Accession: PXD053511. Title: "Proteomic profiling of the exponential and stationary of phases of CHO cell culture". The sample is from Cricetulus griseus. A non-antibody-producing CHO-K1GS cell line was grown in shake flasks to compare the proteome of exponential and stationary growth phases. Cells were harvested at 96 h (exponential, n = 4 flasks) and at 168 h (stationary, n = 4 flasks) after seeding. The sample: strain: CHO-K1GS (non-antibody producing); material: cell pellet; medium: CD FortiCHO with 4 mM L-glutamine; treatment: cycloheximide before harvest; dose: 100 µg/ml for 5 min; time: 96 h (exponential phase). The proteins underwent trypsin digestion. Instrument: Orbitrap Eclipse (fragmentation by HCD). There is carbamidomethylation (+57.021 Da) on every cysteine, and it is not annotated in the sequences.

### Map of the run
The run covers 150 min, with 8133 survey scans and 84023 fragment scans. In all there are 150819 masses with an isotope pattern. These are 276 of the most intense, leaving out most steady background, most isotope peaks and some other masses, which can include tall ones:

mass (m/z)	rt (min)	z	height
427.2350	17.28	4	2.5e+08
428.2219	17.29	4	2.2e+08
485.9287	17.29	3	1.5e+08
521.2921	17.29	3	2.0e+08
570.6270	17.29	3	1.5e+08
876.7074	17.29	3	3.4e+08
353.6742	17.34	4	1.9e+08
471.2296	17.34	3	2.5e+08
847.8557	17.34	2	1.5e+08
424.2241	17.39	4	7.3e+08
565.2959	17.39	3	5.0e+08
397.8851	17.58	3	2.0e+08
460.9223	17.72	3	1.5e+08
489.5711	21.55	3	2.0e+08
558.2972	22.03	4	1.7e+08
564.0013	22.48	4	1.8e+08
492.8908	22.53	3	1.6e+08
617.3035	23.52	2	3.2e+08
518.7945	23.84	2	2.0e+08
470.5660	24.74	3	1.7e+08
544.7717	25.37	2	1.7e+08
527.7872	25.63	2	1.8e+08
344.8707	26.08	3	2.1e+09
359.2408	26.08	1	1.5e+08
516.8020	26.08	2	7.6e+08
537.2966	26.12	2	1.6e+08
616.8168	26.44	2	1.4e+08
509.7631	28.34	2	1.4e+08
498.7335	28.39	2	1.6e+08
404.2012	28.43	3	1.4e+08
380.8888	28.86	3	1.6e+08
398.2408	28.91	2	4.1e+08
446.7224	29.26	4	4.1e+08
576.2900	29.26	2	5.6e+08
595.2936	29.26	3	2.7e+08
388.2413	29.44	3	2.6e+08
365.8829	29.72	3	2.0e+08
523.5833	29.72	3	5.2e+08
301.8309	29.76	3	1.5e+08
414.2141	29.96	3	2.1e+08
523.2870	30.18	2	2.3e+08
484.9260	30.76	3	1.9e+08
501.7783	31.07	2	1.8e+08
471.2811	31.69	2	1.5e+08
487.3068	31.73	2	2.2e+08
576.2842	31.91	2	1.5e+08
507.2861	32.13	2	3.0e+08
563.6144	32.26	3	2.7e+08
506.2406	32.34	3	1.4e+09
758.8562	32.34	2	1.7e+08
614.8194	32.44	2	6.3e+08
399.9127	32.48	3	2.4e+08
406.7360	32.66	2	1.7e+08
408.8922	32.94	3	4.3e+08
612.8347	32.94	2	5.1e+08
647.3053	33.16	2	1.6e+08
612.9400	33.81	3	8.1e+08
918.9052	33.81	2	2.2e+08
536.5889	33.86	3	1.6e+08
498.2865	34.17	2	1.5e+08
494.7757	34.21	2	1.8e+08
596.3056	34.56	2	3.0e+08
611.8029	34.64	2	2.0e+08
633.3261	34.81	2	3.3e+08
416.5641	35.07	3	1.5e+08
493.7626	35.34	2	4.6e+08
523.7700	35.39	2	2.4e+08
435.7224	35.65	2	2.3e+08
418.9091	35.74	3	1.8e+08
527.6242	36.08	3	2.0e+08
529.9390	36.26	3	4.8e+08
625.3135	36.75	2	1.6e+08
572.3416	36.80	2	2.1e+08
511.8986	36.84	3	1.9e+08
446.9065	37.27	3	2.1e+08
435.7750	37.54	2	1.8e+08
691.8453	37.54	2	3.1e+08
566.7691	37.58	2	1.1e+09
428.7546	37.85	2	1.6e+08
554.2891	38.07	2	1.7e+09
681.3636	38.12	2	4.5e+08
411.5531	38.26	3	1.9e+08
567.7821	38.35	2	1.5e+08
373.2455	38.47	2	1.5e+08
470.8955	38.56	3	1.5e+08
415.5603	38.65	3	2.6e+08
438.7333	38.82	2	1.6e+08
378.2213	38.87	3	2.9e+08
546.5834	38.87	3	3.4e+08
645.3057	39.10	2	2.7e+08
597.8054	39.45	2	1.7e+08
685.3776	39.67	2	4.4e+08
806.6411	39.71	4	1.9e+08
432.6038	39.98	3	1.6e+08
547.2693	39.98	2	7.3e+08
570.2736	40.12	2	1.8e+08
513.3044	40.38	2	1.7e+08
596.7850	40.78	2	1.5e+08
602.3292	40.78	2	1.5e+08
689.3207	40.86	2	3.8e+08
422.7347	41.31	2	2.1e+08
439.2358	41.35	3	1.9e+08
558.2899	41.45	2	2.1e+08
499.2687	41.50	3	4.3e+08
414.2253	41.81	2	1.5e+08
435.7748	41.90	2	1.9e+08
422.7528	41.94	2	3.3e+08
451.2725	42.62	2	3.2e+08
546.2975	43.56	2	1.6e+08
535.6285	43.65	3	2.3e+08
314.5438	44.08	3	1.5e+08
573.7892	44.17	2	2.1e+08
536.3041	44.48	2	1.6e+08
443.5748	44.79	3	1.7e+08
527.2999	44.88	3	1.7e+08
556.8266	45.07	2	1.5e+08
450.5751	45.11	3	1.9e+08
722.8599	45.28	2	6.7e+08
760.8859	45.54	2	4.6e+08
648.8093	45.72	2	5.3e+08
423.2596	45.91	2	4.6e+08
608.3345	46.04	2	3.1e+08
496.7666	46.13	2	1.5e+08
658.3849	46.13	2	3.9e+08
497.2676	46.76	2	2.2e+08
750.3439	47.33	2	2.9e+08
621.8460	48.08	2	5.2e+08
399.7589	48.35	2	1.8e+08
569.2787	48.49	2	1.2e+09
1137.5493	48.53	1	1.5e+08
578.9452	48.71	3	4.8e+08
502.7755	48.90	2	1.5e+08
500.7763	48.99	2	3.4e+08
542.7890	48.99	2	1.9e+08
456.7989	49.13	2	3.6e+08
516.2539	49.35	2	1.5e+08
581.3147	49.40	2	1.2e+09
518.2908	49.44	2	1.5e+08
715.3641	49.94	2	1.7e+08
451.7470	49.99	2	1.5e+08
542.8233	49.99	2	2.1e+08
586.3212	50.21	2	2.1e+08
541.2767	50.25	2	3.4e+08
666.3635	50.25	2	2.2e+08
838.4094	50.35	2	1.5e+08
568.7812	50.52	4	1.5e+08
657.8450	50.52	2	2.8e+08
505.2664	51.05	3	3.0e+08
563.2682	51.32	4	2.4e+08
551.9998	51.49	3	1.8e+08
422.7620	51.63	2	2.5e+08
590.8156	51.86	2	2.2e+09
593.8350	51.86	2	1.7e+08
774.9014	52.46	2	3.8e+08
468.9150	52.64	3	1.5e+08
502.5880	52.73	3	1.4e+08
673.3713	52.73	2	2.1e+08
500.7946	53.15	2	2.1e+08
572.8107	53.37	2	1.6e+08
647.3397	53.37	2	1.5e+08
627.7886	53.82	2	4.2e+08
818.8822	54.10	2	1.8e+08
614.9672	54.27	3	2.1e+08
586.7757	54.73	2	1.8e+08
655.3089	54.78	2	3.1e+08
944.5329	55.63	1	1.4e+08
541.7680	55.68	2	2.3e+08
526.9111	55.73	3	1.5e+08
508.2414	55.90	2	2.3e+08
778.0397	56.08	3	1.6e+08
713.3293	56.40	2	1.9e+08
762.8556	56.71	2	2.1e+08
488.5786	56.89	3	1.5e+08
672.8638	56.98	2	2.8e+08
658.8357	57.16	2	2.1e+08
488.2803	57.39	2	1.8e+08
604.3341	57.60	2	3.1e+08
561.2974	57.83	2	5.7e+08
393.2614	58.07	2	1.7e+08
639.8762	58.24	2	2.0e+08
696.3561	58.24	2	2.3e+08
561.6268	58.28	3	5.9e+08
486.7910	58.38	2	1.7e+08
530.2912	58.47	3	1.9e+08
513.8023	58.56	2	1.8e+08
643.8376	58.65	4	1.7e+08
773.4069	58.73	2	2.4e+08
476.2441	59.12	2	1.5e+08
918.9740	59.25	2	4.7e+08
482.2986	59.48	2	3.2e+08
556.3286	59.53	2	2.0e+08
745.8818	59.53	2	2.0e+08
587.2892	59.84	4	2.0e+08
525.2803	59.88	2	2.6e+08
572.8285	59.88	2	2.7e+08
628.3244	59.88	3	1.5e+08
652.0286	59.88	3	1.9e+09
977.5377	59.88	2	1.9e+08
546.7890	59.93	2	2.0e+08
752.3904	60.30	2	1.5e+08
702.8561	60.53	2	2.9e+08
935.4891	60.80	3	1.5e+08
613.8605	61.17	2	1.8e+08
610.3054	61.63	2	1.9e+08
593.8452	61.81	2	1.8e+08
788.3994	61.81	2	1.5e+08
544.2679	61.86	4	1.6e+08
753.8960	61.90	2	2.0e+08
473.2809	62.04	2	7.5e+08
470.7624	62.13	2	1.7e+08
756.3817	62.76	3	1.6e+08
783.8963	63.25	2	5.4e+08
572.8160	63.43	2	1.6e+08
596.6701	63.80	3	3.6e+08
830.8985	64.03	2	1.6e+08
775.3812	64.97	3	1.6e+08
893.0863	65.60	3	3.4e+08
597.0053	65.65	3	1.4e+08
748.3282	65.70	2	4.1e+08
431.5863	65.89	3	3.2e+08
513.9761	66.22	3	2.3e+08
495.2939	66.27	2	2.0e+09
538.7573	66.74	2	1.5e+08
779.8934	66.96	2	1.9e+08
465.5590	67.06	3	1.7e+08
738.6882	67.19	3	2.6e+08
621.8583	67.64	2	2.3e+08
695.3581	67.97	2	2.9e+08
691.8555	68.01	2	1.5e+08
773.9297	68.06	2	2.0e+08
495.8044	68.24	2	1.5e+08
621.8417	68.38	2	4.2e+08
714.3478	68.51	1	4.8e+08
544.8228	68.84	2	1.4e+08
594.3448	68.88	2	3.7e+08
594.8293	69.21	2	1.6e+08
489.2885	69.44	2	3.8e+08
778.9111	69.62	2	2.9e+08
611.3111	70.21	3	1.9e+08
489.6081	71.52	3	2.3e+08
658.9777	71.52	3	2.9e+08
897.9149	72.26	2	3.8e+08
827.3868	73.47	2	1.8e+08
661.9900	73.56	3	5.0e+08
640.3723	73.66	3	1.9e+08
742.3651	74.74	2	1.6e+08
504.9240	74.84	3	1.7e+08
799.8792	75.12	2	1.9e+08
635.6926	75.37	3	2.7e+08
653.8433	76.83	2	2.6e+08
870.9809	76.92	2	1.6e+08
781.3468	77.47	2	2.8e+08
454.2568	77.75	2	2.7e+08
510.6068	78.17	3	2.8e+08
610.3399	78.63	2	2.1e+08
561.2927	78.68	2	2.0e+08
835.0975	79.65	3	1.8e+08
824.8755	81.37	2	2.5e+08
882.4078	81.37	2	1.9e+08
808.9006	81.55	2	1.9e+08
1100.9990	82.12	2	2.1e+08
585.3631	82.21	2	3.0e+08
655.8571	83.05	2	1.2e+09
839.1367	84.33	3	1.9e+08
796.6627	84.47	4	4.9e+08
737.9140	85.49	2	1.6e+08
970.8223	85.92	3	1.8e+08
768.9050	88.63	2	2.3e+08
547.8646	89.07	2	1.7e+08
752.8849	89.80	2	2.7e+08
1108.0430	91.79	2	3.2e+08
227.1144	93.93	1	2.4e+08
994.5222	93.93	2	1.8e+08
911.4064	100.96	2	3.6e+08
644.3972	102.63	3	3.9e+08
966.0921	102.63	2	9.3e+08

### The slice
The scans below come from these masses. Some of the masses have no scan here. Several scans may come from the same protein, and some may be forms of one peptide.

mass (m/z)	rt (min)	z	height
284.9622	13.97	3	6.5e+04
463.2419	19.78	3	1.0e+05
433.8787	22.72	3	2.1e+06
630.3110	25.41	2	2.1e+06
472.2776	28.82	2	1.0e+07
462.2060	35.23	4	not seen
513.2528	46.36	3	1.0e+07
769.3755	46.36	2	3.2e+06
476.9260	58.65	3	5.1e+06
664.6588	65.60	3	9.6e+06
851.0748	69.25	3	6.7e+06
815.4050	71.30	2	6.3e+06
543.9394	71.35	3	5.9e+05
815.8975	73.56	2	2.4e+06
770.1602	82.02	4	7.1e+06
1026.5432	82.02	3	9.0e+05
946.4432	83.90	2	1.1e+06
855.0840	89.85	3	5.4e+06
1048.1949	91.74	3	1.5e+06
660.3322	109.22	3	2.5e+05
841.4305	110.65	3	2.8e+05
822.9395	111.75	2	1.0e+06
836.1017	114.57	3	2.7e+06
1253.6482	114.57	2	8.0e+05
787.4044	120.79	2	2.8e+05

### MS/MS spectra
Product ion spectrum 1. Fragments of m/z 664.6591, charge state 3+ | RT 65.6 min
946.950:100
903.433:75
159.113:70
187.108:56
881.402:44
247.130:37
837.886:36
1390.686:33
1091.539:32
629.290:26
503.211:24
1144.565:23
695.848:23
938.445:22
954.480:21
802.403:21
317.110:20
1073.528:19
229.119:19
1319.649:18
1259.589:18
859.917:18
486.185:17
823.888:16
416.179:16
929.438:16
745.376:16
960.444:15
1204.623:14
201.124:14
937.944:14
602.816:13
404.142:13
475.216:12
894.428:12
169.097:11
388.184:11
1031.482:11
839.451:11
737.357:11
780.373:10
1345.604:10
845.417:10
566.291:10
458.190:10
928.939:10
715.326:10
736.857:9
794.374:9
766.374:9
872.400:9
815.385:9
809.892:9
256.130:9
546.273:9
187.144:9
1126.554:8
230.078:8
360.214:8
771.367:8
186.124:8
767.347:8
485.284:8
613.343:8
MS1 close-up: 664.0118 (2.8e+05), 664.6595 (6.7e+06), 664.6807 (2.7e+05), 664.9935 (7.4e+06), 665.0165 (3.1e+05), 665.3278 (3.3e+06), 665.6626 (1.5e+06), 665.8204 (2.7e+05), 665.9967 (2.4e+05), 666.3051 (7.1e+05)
Assignments:
- a_2, 159.11
- b_2-H2O, 169.10
- b_2, 187.11
- y_2-H2O, 229.12
- internal-DN, 230.08
- y_2, 247.13
- b_3-H2O, 256.13
- internal-SDN, 317.11
- y_3, 360.21
- internal-SSDN, 404.14
- internal-SDNV, 416.18
- a_5, 475.22
- b_5-NH3, 486.19
- b_5, 503.21
- y_9++, 546.27
- y_10++, 602.82
- y_12++, 695.85
- y_13++, 745.38
- y_14++, 802.40
- y_7, 839.45
- y_15++, 859.92
- y_16-H2O++, 894.43
- y_16++, 903.43
- y_17-H2O++, 937.94
- y_17-NH3++, 938.45
- y_17++, 946.95
- y_8, 954.48
- y_9-H2O, 1073.53
- y_9, 1091.54
- y_10, 1204.62
- y_11, 1319.65
- y_12, 1390.69
Putative IDs: {"VSSDNVADLHDKYSTLDL": "high, 99%"}

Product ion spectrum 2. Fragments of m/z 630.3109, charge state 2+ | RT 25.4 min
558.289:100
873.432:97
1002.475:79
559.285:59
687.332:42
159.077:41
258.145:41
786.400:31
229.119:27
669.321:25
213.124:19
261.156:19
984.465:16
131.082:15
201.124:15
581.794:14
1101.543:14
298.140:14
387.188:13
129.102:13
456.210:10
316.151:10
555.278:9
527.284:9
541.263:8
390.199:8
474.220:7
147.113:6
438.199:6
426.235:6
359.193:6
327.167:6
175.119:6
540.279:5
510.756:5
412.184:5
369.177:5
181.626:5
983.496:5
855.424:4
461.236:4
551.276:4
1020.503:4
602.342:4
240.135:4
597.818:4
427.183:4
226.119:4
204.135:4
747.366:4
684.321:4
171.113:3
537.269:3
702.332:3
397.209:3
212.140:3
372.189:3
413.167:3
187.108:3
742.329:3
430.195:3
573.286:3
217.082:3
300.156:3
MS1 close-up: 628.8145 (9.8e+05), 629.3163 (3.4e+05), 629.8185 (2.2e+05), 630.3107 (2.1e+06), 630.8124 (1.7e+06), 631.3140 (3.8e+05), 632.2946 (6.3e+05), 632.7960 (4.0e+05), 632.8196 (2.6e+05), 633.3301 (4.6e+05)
Assignments:
- y_1-H2O, 129.10
- a_2, 131.08
- y_1, 147.11
- b_2, 159.08
- internal-AV, 171.11
- internal-SV, 187.11
- internal-VE-CO, 201.12
- internal-ES, 217.08
- internal-VE, 229.12
- b_3-H2O, 240.14
- b_3, 258.15
- y_2, 261.16
- internal-EPA, 298.14
- internal-AVE, 300.16
- internal-VES, 316.15
- a_4, 359.19
- b_4-H2O, 369.18
- y_3-H2O, 372.19
- b_4, 387.19
- y_3, 390.20
- internal-VEPA, 397.21
- internal-PAEN, 412.18
- internal-EPAE, 427.18
- b_5-H2O, 456.21
- y_4, 461.24
- b_5, 474.22
- y_5-H2O, 540.28
- y_5-NH3, 541.26
- y_10++, 551.28
- b_6-H2O, 555.28
- y_5, 558.29
- b_6, 573.29
- y_6-H2O, 669.32
- b_7-H2O, 684.32
- y_6, 687.33
- b_7, 702.33
- y_7, 786.40
- y_8-H2O, 855.42
- y_8, 873.43
- y_9-H2O, 984.47
- y_9, 1002.48
- y_10, 1101.54
Putative IDs: {"SAVESVEPAENK": "high, 99%"}

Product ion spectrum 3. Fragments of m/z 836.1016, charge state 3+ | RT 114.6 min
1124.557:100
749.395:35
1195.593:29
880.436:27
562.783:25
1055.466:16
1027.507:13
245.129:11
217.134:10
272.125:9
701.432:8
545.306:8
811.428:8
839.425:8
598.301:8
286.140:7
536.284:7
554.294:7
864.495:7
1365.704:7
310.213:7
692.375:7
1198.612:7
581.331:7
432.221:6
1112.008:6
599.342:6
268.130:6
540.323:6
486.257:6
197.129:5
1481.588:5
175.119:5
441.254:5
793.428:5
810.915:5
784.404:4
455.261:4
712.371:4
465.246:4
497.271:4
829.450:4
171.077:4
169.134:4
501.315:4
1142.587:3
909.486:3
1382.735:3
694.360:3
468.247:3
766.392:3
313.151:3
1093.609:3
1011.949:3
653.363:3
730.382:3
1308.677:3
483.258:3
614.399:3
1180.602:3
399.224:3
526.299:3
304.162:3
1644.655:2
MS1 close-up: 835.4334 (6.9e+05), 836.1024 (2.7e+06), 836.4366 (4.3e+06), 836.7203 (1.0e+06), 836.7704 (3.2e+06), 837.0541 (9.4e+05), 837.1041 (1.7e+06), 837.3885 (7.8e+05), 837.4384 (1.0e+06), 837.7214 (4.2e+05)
Assignments:
- internal-PV-CO, 169.13
- b_2-H2O, 171.08
- y_1, 175.12
- internal-PV, 197.13
- internal-PF-CO, 217.13
- internal-PF, 245.13
- b_3-H2O, 272.13
- y_2, 304.16
- internal-PVI, 310.21
- internal-GPGT, 313.15
- internal-TTPV, 399.22
- y_3, 432.22
- internal-PVIM, 441.25
- b_5-H2O, 468.25
- b_5, 486.26
- internal-PGTGIA, 497.27
- internal-PVIMV, 540.32
- y_4, 545.31
- y_9++, 562.78
- b_6-H2O, 581.33
- y_10++, 598.30
- b_6, 599.34
- y_5, 692.38
- b_7-H2O, 712.37
- b_7, 730.38
- y_6, 749.40
- y_15++, 810.92
- b_8, 829.45
- y_16++, 839.43
- y_7, 880.44
- y_8, 1027.51
- y_9, 1124.56
- b_13-H2O, 1180.60
- y_10, 1195.59
- b_13, 1198.61
- y_11, 1308.68
- y_12, 1365.70
- b_15, 1382.74
Putative IDs: {"STTPVIMVGPGTGIAPFMGFIQER": "high, 99%"}

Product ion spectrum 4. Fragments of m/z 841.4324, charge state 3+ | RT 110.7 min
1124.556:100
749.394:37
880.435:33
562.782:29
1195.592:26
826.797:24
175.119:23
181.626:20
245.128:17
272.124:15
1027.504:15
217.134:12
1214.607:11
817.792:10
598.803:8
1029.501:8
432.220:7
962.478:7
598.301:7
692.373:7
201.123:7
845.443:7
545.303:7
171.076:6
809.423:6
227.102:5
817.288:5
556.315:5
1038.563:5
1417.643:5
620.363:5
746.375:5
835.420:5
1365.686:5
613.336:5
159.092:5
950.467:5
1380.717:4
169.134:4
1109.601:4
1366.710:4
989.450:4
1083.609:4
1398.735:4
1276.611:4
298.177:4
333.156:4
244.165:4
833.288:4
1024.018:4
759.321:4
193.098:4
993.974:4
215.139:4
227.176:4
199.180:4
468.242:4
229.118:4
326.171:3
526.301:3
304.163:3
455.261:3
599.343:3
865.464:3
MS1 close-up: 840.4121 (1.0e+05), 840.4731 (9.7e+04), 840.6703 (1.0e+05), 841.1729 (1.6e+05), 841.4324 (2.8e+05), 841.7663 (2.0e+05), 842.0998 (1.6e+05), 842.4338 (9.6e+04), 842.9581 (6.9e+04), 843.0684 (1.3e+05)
Against scan 3, the neutral mass is about 15.99 Da heavier. Shared peaks include that scan's y_5, y_6, y_7, y_8, y_9, y_9++, y_10 and y_10++. Shifted by that mass: that scan's b_7 to 746.38, b_8 to 845.44, b_13 to 1214.61, b_15 to 1398.74.
Assignments:
- b_2-H2O, 171.08
- y_1, 175.12
- internal-PF-CO, 217.13
- internal-PF, 245.13
- b_3-H2O, 272.12
- internal-TPV, 298.18
- y_2, 304.16
- y_3, 432.22
- b_5-H2O, 468.24
- y_4, 545.30
- internal-PVIM(+15.99)V, 556.32
- y_9++, 562.78
- y_10++, 598.30
- y_10++ 13C, 598.80
- b_6, 599.34
- internal-PVIM(+15.99)VG, 613.34
- y_5, 692.37
- b_7, 746.38
- y_6, 749.39
- precursor-H2O+++, 835.42
- b_8, 845.44
- y_7, 880.44
- y_18++, 962.48
- y_8, 1027.50
- y_9, 1124.56
- y_10, 1195.59
- b_13, 1214.61
- b_15-H2O, 1380.72
- b_15, 1398.74
Putative IDs: {"STTPVIM(+15.99)VGPGTGIAPFMGFIQER": "high, 99%"}

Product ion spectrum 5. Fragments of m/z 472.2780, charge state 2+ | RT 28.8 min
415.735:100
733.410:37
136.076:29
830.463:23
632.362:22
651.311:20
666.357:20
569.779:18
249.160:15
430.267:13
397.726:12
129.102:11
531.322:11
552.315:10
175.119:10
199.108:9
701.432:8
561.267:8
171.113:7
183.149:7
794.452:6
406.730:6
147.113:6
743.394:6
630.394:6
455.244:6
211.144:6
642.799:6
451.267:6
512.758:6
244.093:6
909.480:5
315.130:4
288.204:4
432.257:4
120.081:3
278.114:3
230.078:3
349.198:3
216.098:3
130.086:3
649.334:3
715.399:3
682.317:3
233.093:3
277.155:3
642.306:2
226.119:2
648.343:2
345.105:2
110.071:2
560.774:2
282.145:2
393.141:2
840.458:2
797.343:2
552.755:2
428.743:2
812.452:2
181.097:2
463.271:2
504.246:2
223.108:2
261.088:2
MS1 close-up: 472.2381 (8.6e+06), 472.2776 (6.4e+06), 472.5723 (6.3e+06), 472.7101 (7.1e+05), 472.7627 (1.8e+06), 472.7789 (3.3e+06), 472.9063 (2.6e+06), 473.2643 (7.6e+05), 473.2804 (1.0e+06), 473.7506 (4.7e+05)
Assignments:
- y_1-H2O, 129.10
- y_1-NH3, 130.09
- y_1, 147.11
- internal-PT-CO, 171.11
- internal-PT-H2O, 181.10
- a_2, 183.15
- internal-PT, 199.11
- b_2, 211.14
- y_8-H2O++, 406.73
- y_8++, 415.74
- y_4, 430.27
- precursor-H2O++, 463.27
- y_6, 632.36
- y_7-H2O, 715.40
- y_7, 733.41
- y_8-H2O, 812.45
- y_8, 830.46
Putative IDs: {"IPTTTPSVK": "high, 99%"}
Further peaks fit a co-eluting peptide: NEAVVISGR (2+), giving y_1 175.12, b_2 244.09, b_3 315.13, y_4 432.26, y_5 531.32, y_6 630.39, y_7 701.43

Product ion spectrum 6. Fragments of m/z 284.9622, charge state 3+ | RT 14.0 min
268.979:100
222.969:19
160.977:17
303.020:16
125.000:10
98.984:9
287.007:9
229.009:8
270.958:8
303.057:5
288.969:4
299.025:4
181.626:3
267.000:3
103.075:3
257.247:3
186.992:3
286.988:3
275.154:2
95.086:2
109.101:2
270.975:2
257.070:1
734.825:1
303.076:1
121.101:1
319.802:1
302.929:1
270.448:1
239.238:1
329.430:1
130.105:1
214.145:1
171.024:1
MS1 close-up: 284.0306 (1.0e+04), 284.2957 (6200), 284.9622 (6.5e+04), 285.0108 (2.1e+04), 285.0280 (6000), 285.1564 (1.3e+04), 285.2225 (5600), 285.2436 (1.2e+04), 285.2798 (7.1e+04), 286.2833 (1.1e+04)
Assignments: none made
Putative IDs: unknown

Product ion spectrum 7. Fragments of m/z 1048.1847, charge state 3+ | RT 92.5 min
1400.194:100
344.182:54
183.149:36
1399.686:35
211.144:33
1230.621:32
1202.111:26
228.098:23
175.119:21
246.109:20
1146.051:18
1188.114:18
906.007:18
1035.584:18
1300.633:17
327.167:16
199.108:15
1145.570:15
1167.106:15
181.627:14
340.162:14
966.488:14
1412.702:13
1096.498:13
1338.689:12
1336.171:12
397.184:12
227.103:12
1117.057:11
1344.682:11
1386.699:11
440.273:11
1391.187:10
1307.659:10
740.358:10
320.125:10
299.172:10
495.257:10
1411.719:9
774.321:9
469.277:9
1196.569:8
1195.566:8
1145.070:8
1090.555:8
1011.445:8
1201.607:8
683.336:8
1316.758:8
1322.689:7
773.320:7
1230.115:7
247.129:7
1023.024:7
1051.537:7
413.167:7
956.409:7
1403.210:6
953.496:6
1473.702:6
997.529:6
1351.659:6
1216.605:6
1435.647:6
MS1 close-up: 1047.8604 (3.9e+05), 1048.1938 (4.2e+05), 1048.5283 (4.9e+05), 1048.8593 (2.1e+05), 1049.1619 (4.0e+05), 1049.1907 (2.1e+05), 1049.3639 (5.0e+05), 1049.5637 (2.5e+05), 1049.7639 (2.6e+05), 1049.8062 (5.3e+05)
Assignments:
- y_1, 175.12
- b_3-H2O, 228.10
- b_3, 246.11
- internal-VAQ, 299.17
- b_4-H2O, 327.17
- y_3, 440.27
- y_26+++, 966.49
- y_17++, 1011.45
- y_19++, 1096.50
- y_21++, 1195.57
- y_23++, 1300.63
- y_25++, 1399.69
- y_25++ 13C, 1400.19
Putative IDs: {"SGTVPTPLVVGLGAACEVAQQEMEYDHKR": "fairly high, 90%"}

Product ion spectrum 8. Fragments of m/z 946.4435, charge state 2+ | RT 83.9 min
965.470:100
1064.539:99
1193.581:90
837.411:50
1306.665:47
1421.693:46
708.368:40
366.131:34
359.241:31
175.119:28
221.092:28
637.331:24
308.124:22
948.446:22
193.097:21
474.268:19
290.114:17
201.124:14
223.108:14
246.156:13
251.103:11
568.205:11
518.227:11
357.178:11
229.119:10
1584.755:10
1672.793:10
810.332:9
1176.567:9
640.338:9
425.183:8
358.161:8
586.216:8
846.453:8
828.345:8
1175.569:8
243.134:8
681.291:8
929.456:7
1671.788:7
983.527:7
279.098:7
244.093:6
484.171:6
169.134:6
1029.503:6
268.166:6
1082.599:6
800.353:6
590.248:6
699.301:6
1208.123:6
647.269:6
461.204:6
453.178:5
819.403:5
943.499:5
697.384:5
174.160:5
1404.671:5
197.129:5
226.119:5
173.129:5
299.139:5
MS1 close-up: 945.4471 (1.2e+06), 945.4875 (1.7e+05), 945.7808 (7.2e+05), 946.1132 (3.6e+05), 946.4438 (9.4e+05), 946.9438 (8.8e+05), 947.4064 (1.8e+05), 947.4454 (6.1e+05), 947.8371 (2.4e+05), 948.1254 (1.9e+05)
Assignments:
- y_1, 175.12
- a_2, 193.10
- internal-DL-CO, 201.12
- b_2, 221.09
- internal-YS-CO, 223.11
- internal-DL, 229.12
- internal-LE, 243.13
- y_2, 246.16
- internal-YS, 251.10
- internal-YD, 279.10
- b_3-H2O, 290.11
- b_3, 308.12
- internal-EVQ, 357.18
- internal-DLE, 358.16
- y_3, 359.24
- internal-SYD, 366.13
- b_4-H2O, 453.18
- y_4, 474.27
- b_5-H2O, 568.21
- b_5, 586.22
- y_5, 637.33
- b_6-H2O, 681.29
- b_6, 699.30
- y_6, 708.37
- a_7, 800.35
- b_7-H2O, 810.33
- y_7-H2O, 819.40
- b_7, 828.35
- y_7, 837.41
- y_8-NH3, 948.45
- y_8, 965.47
- y_9, 1064.54
- y_10-H2O, 1175.57
- y_10-H2O 13C, 1176.57
- y_10, 1193.58
- y_11, 1306.67
- y_12-NH3, 1404.67
- y_12, 1421.69
- y_13, 1584.76
- y_14, 1671.79
- y_14 13C, 1672.79
Putative IDs: {"GYSYDLEVQEAYDLAR": "high, 99%"}

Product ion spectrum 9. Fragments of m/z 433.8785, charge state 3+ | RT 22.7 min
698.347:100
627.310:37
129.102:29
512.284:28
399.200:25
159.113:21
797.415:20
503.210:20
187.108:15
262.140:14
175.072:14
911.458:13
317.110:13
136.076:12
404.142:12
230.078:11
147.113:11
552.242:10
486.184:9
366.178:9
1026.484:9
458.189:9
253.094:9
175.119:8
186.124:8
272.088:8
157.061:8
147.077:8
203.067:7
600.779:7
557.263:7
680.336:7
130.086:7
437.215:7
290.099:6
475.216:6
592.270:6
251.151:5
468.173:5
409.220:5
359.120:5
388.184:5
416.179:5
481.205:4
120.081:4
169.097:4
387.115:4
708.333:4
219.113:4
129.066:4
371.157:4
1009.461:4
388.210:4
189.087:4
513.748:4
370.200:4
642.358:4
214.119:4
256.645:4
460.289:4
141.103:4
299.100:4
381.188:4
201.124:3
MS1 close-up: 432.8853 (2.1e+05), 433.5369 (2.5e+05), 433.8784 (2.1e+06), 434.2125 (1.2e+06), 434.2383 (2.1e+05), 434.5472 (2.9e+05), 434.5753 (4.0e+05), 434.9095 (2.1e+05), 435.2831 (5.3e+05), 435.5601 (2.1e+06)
Compared with scan 1, this peptide measures about 692.34 Da lighter. Recurring here: scan 1's b_2 and b_5. Moved by the same mass, divided by the ion's charge: that scan's y_7 to 147.11 (y_1 here), y_8 to 262.14 (y_2 here), y_9 to 399.20 (y_3 here), y_10 to 512.28 (y_4 here), y_10++ to 256.65 (y_4++ here).
Assignments:
- y_1-H2O, 129.10
- y_1-NH3, 130.09
- internal-SS-CO, 147.08
- y_1, 147.11
- internal-SS-H2O, 157.06
- a_2, 159.11
- b_2-H2O, 169.10
- internal-SS, 175.07
- internal-NV-CO, 186.12
- b_2, 187.11
- internal-SD, 203.07
- internal-NV, 214.12
- internal-DN, 230.08
- internal-LH, 251.15
- internal-HD, 253.09
- y_4++, 256.65
- y_2, 262.14
- internal-SSD-H2O, 272.09
- internal-SSD, 290.10
- internal-SDN-H2O, 299.10
- internal-SDN, 317.11
- internal-DLH, 366.18
- b_4-H2O, 371.16
- y_3-H2O, 381.19
- y_3, 399.20
- internal-SSDN, 404.14
- internal-SDNV, 416.18
- internal-ADLH, 437.22
- a_5, 475.22
- internal-DLHD, 481.21
- b_5-NH3, 486.18
- b_5, 503.21
- y_4, 512.28
- y_9++, 513.75
- y_10++, 557.26
- y_11-NH3++, 592.27
- y_11++, 600.78
- y_5, 627.31
- y_6-H2O, 680.34
- y_6, 698.35
- y_7, 797.42
- y_8, 911.46
- y_9-NH3, 1009.46
- y_9, 1026.48
Putative IDs: {"VSSDNVADLHDK": "high, 99%"}

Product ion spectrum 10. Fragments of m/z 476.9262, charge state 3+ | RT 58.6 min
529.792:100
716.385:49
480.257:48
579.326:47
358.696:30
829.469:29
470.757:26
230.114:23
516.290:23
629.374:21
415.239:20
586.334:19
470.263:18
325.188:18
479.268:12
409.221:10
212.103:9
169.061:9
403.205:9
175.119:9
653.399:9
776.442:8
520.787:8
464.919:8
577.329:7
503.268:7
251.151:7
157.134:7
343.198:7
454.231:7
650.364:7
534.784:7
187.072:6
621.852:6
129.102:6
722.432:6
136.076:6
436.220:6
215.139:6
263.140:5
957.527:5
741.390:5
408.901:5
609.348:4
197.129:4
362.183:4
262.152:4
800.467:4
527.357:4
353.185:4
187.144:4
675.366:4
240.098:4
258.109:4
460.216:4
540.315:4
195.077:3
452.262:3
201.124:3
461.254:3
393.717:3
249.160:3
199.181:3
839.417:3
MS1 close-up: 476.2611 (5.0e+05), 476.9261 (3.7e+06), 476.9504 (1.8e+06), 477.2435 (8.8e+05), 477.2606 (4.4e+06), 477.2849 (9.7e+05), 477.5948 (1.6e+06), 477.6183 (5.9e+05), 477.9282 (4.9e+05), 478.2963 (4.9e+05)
Assignments:
- b_2-H2O, 169.06
- y_1, 175.12
- b_2, 187.07
- internal-LT-CO, 187.14
- internal-LT-H2O, 197.13
- internal-LT, 215.14
- a_3, 230.11
- b_3-H2O, 240.10
- internal-LH, 251.15
- b_3, 258.11
- y_2, 262.15
- internal-LTQ-H2O, 325.19
- internal-LTQ, 343.20
- b_4-H2O, 353.19
- y_6++, 358.70
- y_3, 409.22
- y_7++, 415.24
- b_5-H2O, 454.23
- y_8-H2O++, 470.26
- y_8-NH3++, 470.76
- y_8++, 479.27
- y_4, 480.26
- y_9-H2O++, 520.79
- y_9++, 529.79
- y_10-H2O++, 577.33
- y_5, 579.33
- y_10++, 586.33
- y_11++, 621.85
- y_12++, 650.36
- y_6, 716.39
- y_7, 829.47
- y_8, 957.53
Putative IDs: {"EGALTQLHVAFSR": "high, 99%"}

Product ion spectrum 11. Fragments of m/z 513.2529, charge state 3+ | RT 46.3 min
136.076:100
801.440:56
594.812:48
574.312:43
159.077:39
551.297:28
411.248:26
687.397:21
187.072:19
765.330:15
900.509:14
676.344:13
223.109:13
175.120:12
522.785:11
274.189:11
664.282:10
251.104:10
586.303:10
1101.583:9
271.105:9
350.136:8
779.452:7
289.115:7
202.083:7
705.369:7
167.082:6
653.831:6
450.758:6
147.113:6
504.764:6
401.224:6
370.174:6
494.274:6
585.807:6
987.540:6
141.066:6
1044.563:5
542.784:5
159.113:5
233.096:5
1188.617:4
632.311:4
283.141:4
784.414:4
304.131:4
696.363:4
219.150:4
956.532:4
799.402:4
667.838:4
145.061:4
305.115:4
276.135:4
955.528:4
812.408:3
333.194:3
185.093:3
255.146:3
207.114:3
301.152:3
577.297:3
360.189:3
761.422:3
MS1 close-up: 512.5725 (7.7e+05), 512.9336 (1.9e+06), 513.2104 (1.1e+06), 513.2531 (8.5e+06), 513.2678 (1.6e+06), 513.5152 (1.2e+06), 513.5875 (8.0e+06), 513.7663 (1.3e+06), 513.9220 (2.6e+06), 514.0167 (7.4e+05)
Assignments:
- imm(Y), 136.08
- internal-SG, 145.06
- a_2, 159.08
- y_1, 175.12
- b_2, 187.07
- internal-SGG, 202.08
- internal-YS-CO, 223.11
- internal-YS, 251.10
- y_2, 274.19
- internal-SVN-H2O, 283.14
- internal-SGGS, 289.12
- internal-SVN, 301.15
- b_3, 350.14
- y_6++, 401.22
- y_3, 411.25
- y_7++, 450.76
- y_8++, 494.27
- y_9++, 522.79
- y_10-NH3++, 542.78
- y_10++, 551.30
- y_4, 574.31
- y_11-H2O++, 585.81
- y_11-NH3++, 586.30
- y_11++, 594.81
- y_12++, 676.34
- y_5, 687.40
- y_6-NH3, 784.41
- y_6, 801.44
- y_7, 900.51
- y_8, 987.54
- y_9, 1044.56
- y_10, 1101.58
- y_11, 1188.62
Putative IDs: {"DAYSGGSVNLYHVR": "high, 99%"}

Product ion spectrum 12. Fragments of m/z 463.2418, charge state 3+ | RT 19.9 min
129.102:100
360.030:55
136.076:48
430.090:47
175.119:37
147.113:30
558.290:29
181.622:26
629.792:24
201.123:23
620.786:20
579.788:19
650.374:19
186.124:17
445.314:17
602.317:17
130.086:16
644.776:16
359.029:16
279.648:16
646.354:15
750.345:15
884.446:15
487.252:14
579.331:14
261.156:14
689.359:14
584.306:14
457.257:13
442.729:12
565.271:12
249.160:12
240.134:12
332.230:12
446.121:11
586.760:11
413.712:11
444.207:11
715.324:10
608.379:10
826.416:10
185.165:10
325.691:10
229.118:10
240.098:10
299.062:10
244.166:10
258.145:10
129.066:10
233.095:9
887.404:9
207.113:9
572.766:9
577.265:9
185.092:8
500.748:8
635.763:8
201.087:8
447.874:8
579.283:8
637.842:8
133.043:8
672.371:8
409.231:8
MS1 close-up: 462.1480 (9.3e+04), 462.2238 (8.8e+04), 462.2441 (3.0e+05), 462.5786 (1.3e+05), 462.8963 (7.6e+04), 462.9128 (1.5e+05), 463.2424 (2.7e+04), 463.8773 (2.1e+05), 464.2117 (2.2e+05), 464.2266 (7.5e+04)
Against scan 2, this peptide measures about 128.10 Da heavier. The peaks in common include that scan's y_1, y_2 and y_5. Shifted by that mass: scan 2's b_5 to 602.32 (b_6 here).
Assignments:
- y_1-H2O, 129.10
- y_1-NH3, 130.09
- y_1, 147.11
- b_5++, 258.15
- y_2, 261.16
- y_5++, 279.65
- y_4-NH3, 444.21
- y_5, 558.29
- b_6-H2O, 584.31
- b_6, 602.32
Putative IDs: {"KSAVESVEPAENK": "fairly high, 90%"}
Further peaks fit a co-eluting peptide: M(+15.99)KETAEAYLGKK (3+), giving y_3 332.23, y_4 445.31, b_5 577.27, y_5 608.38

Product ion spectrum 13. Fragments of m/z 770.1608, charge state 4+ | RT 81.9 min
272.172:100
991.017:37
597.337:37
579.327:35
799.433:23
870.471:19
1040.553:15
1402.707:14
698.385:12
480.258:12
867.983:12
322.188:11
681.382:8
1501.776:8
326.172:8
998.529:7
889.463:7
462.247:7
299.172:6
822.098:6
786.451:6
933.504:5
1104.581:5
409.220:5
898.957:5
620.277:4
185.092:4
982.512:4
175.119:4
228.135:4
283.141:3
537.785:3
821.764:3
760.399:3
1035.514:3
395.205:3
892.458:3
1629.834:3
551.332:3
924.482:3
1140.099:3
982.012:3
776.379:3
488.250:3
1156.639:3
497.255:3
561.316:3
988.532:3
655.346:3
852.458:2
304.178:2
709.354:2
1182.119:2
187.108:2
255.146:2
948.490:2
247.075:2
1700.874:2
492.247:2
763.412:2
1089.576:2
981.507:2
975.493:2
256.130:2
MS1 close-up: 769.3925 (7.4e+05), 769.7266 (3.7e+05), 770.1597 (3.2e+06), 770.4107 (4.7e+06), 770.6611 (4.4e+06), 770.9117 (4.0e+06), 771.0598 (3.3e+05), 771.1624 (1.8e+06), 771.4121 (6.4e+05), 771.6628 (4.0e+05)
Assignments:
- y_1, 175.12
- internal-PS, 185.09
- internal-VQ, 228.14
- internal-MD, 247.08
- y_2-NH3, 255.15
- y_2, 272.17
- y_5++, 299.17
- b_3-H2O, 304.18
- b_3, 322.19
- internal-PLD, 326.17
- internal-HSAV, 395.21
- b_4, 409.22
- b_5-H2O, 462.25
- b_5, 480.26
- b_10-H2O++, 488.25
- b_10++, 497.26
- b_11-H2O++, 537.79
- a_6, 551.33
- b_6-H2O, 561.32
- b_6, 579.33
- y_5, 597.34
- internal-PLYMD, 620.28
- b_13++, 681.38
- y_6, 698.39
- b_21+++, 760.40
- b_8, 763.41
- b_15++, 786.45
- y_7, 799.43
- y_8-H2O, 852.46
- b_16++, 867.98
- y_8, 870.47
- b_9, 892.46
- b_17++, 933.50
- b_10-H2O, 975.49
- y_9-NH3, 981.51
- b_18-H2O++, 982.01
- b_18-NH3++, 982.51
- b_18++, 991.02
- y_9, 998.53
- b_19++, 1040.55
- b_20++, 1104.58
- b_21++, 1140.10
- b_22-NH3++, 1182.12
Putative IDs: {"AIHSAVPSETVLRPLYMDVQATTPLDPR": "high, 99%"}

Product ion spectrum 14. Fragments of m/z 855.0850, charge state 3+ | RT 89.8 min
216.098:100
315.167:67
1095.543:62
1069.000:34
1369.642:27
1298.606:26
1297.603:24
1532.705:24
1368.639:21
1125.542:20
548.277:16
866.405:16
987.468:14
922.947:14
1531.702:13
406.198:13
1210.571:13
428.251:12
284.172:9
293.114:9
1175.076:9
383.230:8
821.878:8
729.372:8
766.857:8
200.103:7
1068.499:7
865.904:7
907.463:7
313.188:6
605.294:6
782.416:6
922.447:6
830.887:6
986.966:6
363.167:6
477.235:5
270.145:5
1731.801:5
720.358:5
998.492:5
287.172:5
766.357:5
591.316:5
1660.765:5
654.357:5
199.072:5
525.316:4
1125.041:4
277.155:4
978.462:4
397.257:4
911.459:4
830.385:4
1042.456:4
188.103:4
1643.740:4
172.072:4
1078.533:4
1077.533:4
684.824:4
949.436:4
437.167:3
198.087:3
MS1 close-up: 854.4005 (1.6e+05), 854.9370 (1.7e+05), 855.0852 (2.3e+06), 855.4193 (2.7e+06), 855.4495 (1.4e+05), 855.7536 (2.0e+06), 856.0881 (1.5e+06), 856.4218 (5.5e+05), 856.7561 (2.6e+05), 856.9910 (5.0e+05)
Assignments:
- a_2, 188.10
- b_2-H2O, 198.09
- b_2-NH3, 199.07
- internal-AQ, 200.10
- b_2, 216.10
- internal-LY, 277.16
- y_2, 284.17
- a_3, 287.17
- internal-YE, 293.11
- internal-LAQ, 313.19
- b_3, 315.17
- internal-AQY, 363.17
- y_3, 397.26
- internal-LYE, 406.20
- b_4, 428.25
- internal-YASD, 437.17
- internal-YELA, 477.24
- y_4, 525.32
- y_9++, 548.28
- b_5, 591.32
- y_5, 654.36
- y_12++, 684.82
- b_6, 720.36
- y_13++, 766.36
- y_13++ 13C, 766.86
- y_6, 782.42
- y_14-NH3++, 821.88
- y_14++, 830.39
- y_14++ 13C, 830.89
- y_15++, 865.90
- y_7, 911.46
- y_16++, 922.45
- y_17-NH3++, 978.46
- y_17++, 986.97
- y_8, 998.49
- y_18++, 1068.50
- y_9-H2O, 1077.53
- y_9-H2O 13C, 1078.53
- y_9, 1095.54
- y_19++, 1125.04
- y_10, 1210.57
- y_11, 1297.60
- y_11 13C, 1298.61
- y_12, 1368.64
- y_12 13C, 1369.64
- y_13, 1531.70
- y_13 13C, 1532.71
Putative IDs: {"TNVLYELAQYASDPSEQEQLHK": "high, 99%"}

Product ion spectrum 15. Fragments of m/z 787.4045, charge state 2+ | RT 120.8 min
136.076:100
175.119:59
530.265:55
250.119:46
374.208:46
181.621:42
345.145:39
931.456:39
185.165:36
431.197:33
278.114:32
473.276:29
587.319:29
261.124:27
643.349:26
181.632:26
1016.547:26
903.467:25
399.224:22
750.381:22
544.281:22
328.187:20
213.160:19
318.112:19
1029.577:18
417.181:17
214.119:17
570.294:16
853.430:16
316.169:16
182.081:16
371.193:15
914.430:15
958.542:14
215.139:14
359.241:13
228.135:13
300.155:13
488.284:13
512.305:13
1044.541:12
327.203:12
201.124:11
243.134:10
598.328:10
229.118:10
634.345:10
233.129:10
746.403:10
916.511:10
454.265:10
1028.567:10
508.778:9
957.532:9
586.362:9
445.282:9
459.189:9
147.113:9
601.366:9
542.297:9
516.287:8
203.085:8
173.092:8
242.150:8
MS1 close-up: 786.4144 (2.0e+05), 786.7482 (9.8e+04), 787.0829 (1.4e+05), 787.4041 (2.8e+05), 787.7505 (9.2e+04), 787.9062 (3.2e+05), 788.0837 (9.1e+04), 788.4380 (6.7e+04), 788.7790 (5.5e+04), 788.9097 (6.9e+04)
Assignments:
- imm(Y), 136.08
- y_1, 182.08
- a_2, 185.17
- b_2, 213.16
- internal-LDA, 300.16
- internal-AML, 316.17
- internal-DAM, 318.11
- internal-LVN, 327.20
- b_3, 328.19
- y_2, 345.15
- internal-LPY, 374.21
- b_4, 399.22
- internal-LDAM, 431.20
- y_3, 459.19
- internal-PYLV, 473.28
- b_5, 530.27
- internal-PYLVN, 587.32
- b_6, 643.35
- internal-PYLVNY, 750.38
- b_8, 903.47
- y_7-NH3, 914.43
- y_7, 931.46
- b_9, 1016.55
- y_8, 1044.54
Putative IDs: {"VLDAMLPYLVNYY": "high, 99%"}

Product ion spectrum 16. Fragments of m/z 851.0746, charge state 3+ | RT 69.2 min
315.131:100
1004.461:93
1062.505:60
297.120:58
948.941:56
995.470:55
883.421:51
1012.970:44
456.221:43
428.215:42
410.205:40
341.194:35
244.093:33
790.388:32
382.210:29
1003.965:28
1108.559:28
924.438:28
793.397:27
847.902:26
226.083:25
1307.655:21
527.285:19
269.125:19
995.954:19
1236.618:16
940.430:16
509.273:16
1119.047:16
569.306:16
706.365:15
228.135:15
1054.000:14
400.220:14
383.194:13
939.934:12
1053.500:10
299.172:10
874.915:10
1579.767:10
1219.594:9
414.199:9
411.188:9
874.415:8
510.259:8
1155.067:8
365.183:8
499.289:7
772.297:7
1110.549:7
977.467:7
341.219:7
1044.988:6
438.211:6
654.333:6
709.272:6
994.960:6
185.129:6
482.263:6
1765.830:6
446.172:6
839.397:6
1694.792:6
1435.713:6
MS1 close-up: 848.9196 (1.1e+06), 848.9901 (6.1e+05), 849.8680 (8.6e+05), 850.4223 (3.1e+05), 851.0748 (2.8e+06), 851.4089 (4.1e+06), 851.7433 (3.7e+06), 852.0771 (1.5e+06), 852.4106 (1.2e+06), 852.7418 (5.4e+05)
Assignments: none made
Putative IDs: none found

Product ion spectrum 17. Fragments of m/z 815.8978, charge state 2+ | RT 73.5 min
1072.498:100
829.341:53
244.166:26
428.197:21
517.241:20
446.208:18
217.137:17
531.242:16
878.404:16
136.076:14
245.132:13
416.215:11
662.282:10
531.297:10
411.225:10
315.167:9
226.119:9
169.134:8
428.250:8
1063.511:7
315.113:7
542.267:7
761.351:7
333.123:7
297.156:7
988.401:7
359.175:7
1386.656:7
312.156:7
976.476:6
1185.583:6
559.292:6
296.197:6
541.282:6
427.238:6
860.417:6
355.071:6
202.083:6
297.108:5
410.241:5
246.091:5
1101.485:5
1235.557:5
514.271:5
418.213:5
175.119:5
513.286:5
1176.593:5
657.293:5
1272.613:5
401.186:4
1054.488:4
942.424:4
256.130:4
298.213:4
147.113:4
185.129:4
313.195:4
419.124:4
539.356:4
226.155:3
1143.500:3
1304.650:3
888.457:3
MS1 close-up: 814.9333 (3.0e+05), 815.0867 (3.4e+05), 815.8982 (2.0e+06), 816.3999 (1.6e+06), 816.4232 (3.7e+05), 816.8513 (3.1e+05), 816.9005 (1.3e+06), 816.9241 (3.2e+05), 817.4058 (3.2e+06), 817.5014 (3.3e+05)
Assignments:
- y_1, 147.11
- internal-NS, 202.08
- a_2, 217.14
- y_2-H2O, 226.16
- y_2, 244.17
- b_2, 245.13
- internal-MN, 246.09
- internal-NSL-H2O, 297.16
- internal-PDV, 312.16
- internal-MNS-H2O, 315.11
- internal-NSL, 315.17
- internal-MNS, 333.12
- b_3, 359.18
- internal-PDVV, 411.23
- y_4, 416.22
- a_4, 418.21
- internal-MN(+0.98)GD, 419.12
- b_4-H2O, 428.20
- b_4, 446.21
- y_5, 531.24
- a_5, 531.30
- b_5-H2O, 541.28
- b_5-NH3, 542.27
- b_5, 559.29
- internal-PDVVMN(+0.98), 657.29
- y_6, 662.28
- y_7, 761.35
- y_8, 860.42
- y_10-H2O, 1054.49
- y_10, 1072.50
- y_11, 1185.58
- y_13, 1386.66
Putative IDs: {"IMNSLPDVVMN(+0.98)GDPK": "high, 99%"}

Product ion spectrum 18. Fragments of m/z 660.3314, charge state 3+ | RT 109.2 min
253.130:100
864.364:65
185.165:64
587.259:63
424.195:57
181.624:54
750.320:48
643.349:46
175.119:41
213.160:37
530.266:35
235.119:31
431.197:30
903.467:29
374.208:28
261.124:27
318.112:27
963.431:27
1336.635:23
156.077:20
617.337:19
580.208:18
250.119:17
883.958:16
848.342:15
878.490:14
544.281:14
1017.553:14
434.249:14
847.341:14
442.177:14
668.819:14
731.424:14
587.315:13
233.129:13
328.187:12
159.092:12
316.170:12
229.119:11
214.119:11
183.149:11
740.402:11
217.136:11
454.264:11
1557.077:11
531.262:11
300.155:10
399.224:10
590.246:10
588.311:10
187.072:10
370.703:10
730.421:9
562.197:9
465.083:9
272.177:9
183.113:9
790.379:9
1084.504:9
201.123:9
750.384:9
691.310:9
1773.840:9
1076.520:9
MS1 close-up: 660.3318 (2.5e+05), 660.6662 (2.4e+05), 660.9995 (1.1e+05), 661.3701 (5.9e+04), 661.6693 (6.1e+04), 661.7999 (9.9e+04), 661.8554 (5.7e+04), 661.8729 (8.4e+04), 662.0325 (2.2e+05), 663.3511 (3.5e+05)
Against scan 15, this peptide measures about 405.18 Da heavier. Shared peaks include scan 15's b_2, b_3, b_4, b_5, b_6 and b_8. Moved by the same mass: that scan's y_1 to 587.26 (y_5 here), y_2 to 750.32 (y_6 here), y_3 to 864.36 (y_7 here), y_7 to 1336.64 (y_11 here).
Assignments:
- y_1, 156.08
- a_2, 185.17
- internal-DA, 187.07
- internal-LD-CO, 201.12
- b_2, 213.16
- internal-VN, 214.12
- internal-LD, 229.12
- internal-PY-CO, 233.13
- y_2-H2O, 235.12
- y_2, 253.13
- internal-PY, 261.12
- internal-LDA, 300.16
- internal-AML, 316.17
- internal-DAM, 318.11
- b_3, 328.19
- internal-LPY, 374.21
- b_4, 399.22
- y_4, 424.20
- internal-LDAM, 431.20
- b_5, 530.27
- y_5, 587.26
- internal-PYLVN, 587.32
- b_6, 643.35
- y_11++, 668.82
- b_7, 740.40
- y_6, 750.32
- internal-PYLVNY, 750.38
- y_7-NH3, 847.34
- y_7-NH3 13C, 848.34
- y_7, 864.36
- b_8, 903.47
- y_8, 963.43
- y_9, 1076.52
- y_11, 1336.64
Putative IDs: {"VLDAMLPYLVNYYGNPH": "high, 99%"}

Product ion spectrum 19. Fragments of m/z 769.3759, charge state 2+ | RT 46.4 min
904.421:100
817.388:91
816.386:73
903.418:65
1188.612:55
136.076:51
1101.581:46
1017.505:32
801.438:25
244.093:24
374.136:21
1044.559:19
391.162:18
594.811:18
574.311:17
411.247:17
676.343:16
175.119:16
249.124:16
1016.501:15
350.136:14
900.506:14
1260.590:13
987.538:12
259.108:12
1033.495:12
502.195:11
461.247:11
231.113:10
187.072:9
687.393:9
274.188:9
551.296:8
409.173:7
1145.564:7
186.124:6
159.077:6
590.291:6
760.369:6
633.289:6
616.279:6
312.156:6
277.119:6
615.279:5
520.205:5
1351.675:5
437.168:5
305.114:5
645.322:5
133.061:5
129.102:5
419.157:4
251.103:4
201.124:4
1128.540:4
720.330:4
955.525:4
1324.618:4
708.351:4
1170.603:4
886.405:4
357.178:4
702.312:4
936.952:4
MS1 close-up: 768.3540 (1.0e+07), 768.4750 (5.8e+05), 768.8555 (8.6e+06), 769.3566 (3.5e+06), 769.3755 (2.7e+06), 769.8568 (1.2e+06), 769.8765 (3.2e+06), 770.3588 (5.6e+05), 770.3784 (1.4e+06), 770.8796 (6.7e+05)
The same neutral mass as scan 11, in a different charge state and at about the same time. The peaks in common include that scan's y_7, y_8, y_9, y_10, y_10++, y_11, y_11++ and y_12++.
Assignments:
- imm(Y), 136.08
- a_2, 159.08
- y_1, 175.12
- b_2, 187.07
- y_2, 274.19
- b_3, 350.14
- a_4, 409.17
- y_3, 411.25
- b_4-H2O, 419.16
- b_4, 437.17
- y_10++, 551.30
- y_4, 574.31
- y_11++, 594.81
- y_12++, 676.34
- y_5, 687.39
- precursor-H2O++, 760.37
- y_6, 801.44
- y_7, 900.51
- y_8, 987.54
- y_9, 1044.56
- y_10, 1101.58
- y_11-H2O, 1170.60
- y_11, 1188.61
- y_12, 1351.68
Putative IDs: {"DAYSGGSVNLYHVR": "high, 99%"}
Further peaks fit a co-eluting peptide: EFDQLSPEESQAR (2+), giving b_2 277.12, y_4 461.25, b_4 520.21, y_5 590.29, b_5 633.29, y_7 816.39, y_8 903.42, y_9 1016.50

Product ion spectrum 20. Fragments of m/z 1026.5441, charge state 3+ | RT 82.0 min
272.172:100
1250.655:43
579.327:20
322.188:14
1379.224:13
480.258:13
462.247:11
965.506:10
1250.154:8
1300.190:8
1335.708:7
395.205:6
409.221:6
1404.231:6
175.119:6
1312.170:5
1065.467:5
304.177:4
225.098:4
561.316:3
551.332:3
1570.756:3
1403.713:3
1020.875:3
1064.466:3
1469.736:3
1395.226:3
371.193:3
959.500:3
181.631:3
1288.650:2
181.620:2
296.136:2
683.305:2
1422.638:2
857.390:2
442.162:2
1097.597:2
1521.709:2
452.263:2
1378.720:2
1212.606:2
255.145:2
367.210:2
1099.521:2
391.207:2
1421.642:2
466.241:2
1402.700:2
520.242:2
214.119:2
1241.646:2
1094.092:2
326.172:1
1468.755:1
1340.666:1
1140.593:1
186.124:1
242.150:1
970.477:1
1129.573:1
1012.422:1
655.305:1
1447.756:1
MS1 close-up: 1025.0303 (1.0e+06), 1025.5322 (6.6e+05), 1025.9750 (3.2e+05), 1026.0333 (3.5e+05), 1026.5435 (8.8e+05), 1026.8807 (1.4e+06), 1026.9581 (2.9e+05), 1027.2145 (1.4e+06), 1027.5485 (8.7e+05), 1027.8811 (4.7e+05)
The same neutral mass as scan 13, at another charge and at about the same time. The peaks in common include that scan's b_3, b_4, b_5, b_6, y_1 and y_2.
Assignments:
- y_1, 175.12
- internal-HS, 225.10
- y_2-NH3, 255.15
- y_2, 272.17
- internal-HSA, 296.14
- b_3-H2O, 304.18
- b_3, 322.19
- internal-PLD, 326.17
- internal-ATTP, 371.19
- b_4-H2O, 391.21
- internal-HSAV, 395.21
- b_4, 409.22
- a_5, 452.26
- b_5-H2O, 462.25
- b_5, 480.26
- a_6, 551.33
- b_6-H2O, 561.32
- b_6, 579.33
- precursor-NH3+++, 1020.88
- y_10, 1097.60
- y_22-NH3++, 1241.65
- y_22++, 1250.15
- y_25++, 1378.72
- b_26-NH3++, 1395.23
Putative IDs: {"AIHSAVPSETVLRPLYMDVQATTPLDPR": "fairly high, 90%"}

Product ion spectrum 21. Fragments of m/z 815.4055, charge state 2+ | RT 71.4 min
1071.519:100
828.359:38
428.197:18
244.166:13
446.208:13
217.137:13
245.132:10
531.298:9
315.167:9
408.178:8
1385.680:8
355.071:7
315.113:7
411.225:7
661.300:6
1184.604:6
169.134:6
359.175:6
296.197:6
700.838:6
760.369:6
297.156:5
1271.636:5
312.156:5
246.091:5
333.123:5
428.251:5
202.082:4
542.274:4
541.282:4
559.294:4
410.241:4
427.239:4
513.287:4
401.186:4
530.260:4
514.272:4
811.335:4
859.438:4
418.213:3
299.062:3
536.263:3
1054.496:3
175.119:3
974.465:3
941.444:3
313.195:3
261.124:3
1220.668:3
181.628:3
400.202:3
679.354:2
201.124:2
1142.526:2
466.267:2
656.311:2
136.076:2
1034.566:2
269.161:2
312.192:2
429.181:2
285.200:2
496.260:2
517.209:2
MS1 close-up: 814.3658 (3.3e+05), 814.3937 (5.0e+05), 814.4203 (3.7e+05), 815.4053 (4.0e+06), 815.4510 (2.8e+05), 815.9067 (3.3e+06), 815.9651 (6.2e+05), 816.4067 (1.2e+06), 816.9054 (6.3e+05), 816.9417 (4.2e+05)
Against scan 17, this peptide measures about 0.98 Da lighter. Recurring here: scan 17's b_2, b_3, b_4, b_5 and y_2. Shifted by that mass: that scan's y_5 to 530.26, y_6 to 661.30, y_7 to 760.37, y_8 to 859.44, y_10 to 1071.52.
Assignments:
- internal-SL, 201.12
- internal-NS, 202.08
- a_2, 217.14
- y_2, 244.17
- b_2, 245.13
- internal-MN, 246.09
- internal-NSL-H2O, 297.16
- internal-PDV, 312.16
- internal-MNS-H2O, 315.11
- internal-NSL, 315.17
- internal-MNS, 333.12
- b_3, 359.18
- internal-PDVV, 411.23
- a_4, 418.21
- b_4-H2O, 428.20
- b_4-NH3, 429.18
- b_4, 446.21
- y_5, 530.26
- a_5, 531.30
- y_10++, 536.26
- b_5-H2O, 541.28
- b_5, 559.29
- internal-PDVVMN, 656.31
- y_6, 661.30
- y_7, 760.37
- y_8, 859.44
- y_9, 974.47
- y_10-NH3, 1054.50
- y_10, 1071.52
- y_11, 1184.60
- y_13, 1385.68
Putative IDs: {"IMNSLPDVVMNGDPK": "high, 99%"}
Further peaks fit a co-eluting peptide: TPLVSVLLEGPPHSGK (2+), giving b_3 312.19, y_7 679.35, y_10 1034.57, y_12 1220.67

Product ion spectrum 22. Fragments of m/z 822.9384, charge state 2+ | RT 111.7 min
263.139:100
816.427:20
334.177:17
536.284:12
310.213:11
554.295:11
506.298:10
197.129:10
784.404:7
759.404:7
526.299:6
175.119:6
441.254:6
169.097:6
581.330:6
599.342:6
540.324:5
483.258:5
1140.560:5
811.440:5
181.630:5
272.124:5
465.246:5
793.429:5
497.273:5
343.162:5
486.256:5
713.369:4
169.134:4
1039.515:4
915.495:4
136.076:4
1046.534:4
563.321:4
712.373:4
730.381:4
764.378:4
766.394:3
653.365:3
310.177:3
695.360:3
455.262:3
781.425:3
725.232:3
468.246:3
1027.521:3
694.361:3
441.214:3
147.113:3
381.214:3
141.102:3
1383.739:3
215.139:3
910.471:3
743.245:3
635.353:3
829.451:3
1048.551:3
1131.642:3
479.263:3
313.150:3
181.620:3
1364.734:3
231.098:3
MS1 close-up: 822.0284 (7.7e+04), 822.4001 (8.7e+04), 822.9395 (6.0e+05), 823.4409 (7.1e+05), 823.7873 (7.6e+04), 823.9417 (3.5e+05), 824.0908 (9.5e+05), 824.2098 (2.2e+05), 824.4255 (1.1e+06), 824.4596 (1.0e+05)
Relative to scan 3, the neutral mass is about 861.42 Da lighter. Recurring here: that scan's b_5, b_6, b_7 and b_8. Shifted by that mass: that scan's y_9 to 263.14 (y_2 here), y_10 to 334.18 (y_3 here).
Assignments:
- internal-AP-CO, 141.10
- internal-AP, 169.10
- internal-PV-CO, 169.13
- internal-PV, 197.13
- y_2, 263.14
- b_3-H2O, 272.12
- internal-PVI, 310.21
- internal-GPGT, 313.15
- y_3, 334.18
- internal-PVIM, 441.25
- b_5-H2O, 468.25
- b_5, 486.26
- internal-PGTGIA, 497.27
- internal-PVIMV, 540.32
- b_6-H2O, 581.33
- b_6, 599.34
- b_7-H2O, 712.37
- b_7, 730.38
- y_8, 759.40
- b_8-H2O, 811.44
- y_9, 816.43
- b_8, 829.45
- y_10, 915.50
- y_11, 1046.53
- b_15-H2O, 1364.73
Putative IDs: {"STTPVIMVGPGTGIAPF": "fairly high, 90%"}

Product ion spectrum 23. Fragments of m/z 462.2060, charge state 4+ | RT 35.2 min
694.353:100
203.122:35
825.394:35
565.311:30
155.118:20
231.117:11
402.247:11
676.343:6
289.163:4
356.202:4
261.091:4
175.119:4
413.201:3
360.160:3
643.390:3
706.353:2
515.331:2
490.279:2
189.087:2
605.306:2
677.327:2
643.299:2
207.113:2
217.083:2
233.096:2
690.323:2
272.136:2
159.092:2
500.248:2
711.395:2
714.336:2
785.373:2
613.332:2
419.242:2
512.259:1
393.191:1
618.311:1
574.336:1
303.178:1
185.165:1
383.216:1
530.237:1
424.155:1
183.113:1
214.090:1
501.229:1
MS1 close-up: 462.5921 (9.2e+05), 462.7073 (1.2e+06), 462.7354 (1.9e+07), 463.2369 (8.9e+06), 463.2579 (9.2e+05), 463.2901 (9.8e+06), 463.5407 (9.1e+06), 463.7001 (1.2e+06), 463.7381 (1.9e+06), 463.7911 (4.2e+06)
Assignments:
- imm(W), 159.09
- y_1, 175.12
- y_3, 383.22
- y_7++, 393.19
- y_9++, 501.23
- y_4, 512.26
- b_5, 530.24
- y_5, 643.30
- y_6, 714.34
- y_7, 785.37
Putative IDs: {"THAYGWESEAAMEHAR": "fairly high, 90%"}
Further peaks fit a co-eluting peptide: VMEYINR (2+), giving b_2 231.12, y_2 289.16, b_3 360.16, y_3 402.25, y_4 565.31, y_5 694.35, y_6 825.39

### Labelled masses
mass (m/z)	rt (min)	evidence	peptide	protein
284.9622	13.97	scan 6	unassigned	-
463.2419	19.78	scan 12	KSAVESVEPAENK	Srp14
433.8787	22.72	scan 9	VSSDNVADLHDK	Psmb5
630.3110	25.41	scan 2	SAVESVEPAENK	Srp14
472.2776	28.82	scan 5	IPTTTPSVK	POR
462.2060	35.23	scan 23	THAYGWESEAAMEHAR	Nfs1
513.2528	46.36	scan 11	DAYSGGSVNLYHVR	Psmb5
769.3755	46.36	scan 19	DAYSGGSVNLYHVR	Psmb5
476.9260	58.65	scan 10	EGALTQLHVAFSR	POR
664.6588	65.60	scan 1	VSSDNVADLHDKYSTLDL	Psmb5
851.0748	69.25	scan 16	unassigned	-
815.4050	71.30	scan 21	IMNSLPDVVMNGDPK	Nfs1
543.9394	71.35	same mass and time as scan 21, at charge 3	IMNSLPDVVMNGDPK	Nfs1
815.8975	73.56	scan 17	IMNSLPDVVMN(+0.98)GDPK	Nfs1
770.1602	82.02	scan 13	AIHSAVPSETVLRPLYMDVQATTPLDPR	Nfs1
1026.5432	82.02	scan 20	AIHSAVPSETVLRPLYMDVQATTPLDPR	Nfs1
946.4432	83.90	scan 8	GYSYDLEVQEAYDLAR	Psmb5
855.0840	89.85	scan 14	TNVLYELAQYASDPSEQEQLHK	POR
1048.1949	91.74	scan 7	SGTVPTPLVVGLGAACEVAQQEMEYDHKR	Nfs1
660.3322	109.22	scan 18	VLDAMLPYLVNYYGNPH	Nfs1
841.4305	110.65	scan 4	STTPVIM(+15.99)VGPGTGIAPFMGFIQER	POR
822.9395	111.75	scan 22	STTPVIMVGPGTGIAPF	POR
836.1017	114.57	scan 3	STTPVIMVGPGTGIAPFMGFIQER	POR
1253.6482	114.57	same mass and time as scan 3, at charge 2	STTPVIMVGPGTGIAPFMGFIQER	POR
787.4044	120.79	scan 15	VLDAMLPYLVNYY	Nfs1

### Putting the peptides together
- Scans 1, 8, 9, 11 and 19: 4 peptides of Proteasome subunit beta (Psmb5, G3HRD9). These scans cover residues 201-216, 226-239 and 246-263 of its 263 residues.
- Scans 2 and 12: 2 peptides of Signal recognition particle 14 kDa protein (Srp14, A0A8C2N8M7). These scans cover residues 43-55 of its 110 residues.
- Scans 3, 4, 5, 10, 14 and 22: 5 peptides of NADPH--cytochrome P450 reductase (POR, A0A8C2ML29). These scans cover residues 57-65, 383-404, 524-547 and 585-597 of its 678 residues.
- Scans 7, 13, 15, 17, 18, 20, 21 and 23: 6 peptides of Cysteine desulfurase (Nfs1, A0A8C2LAY9). These scans cover residues 44-88, 91-106, 292-320 and 332-346 of its 456 residues.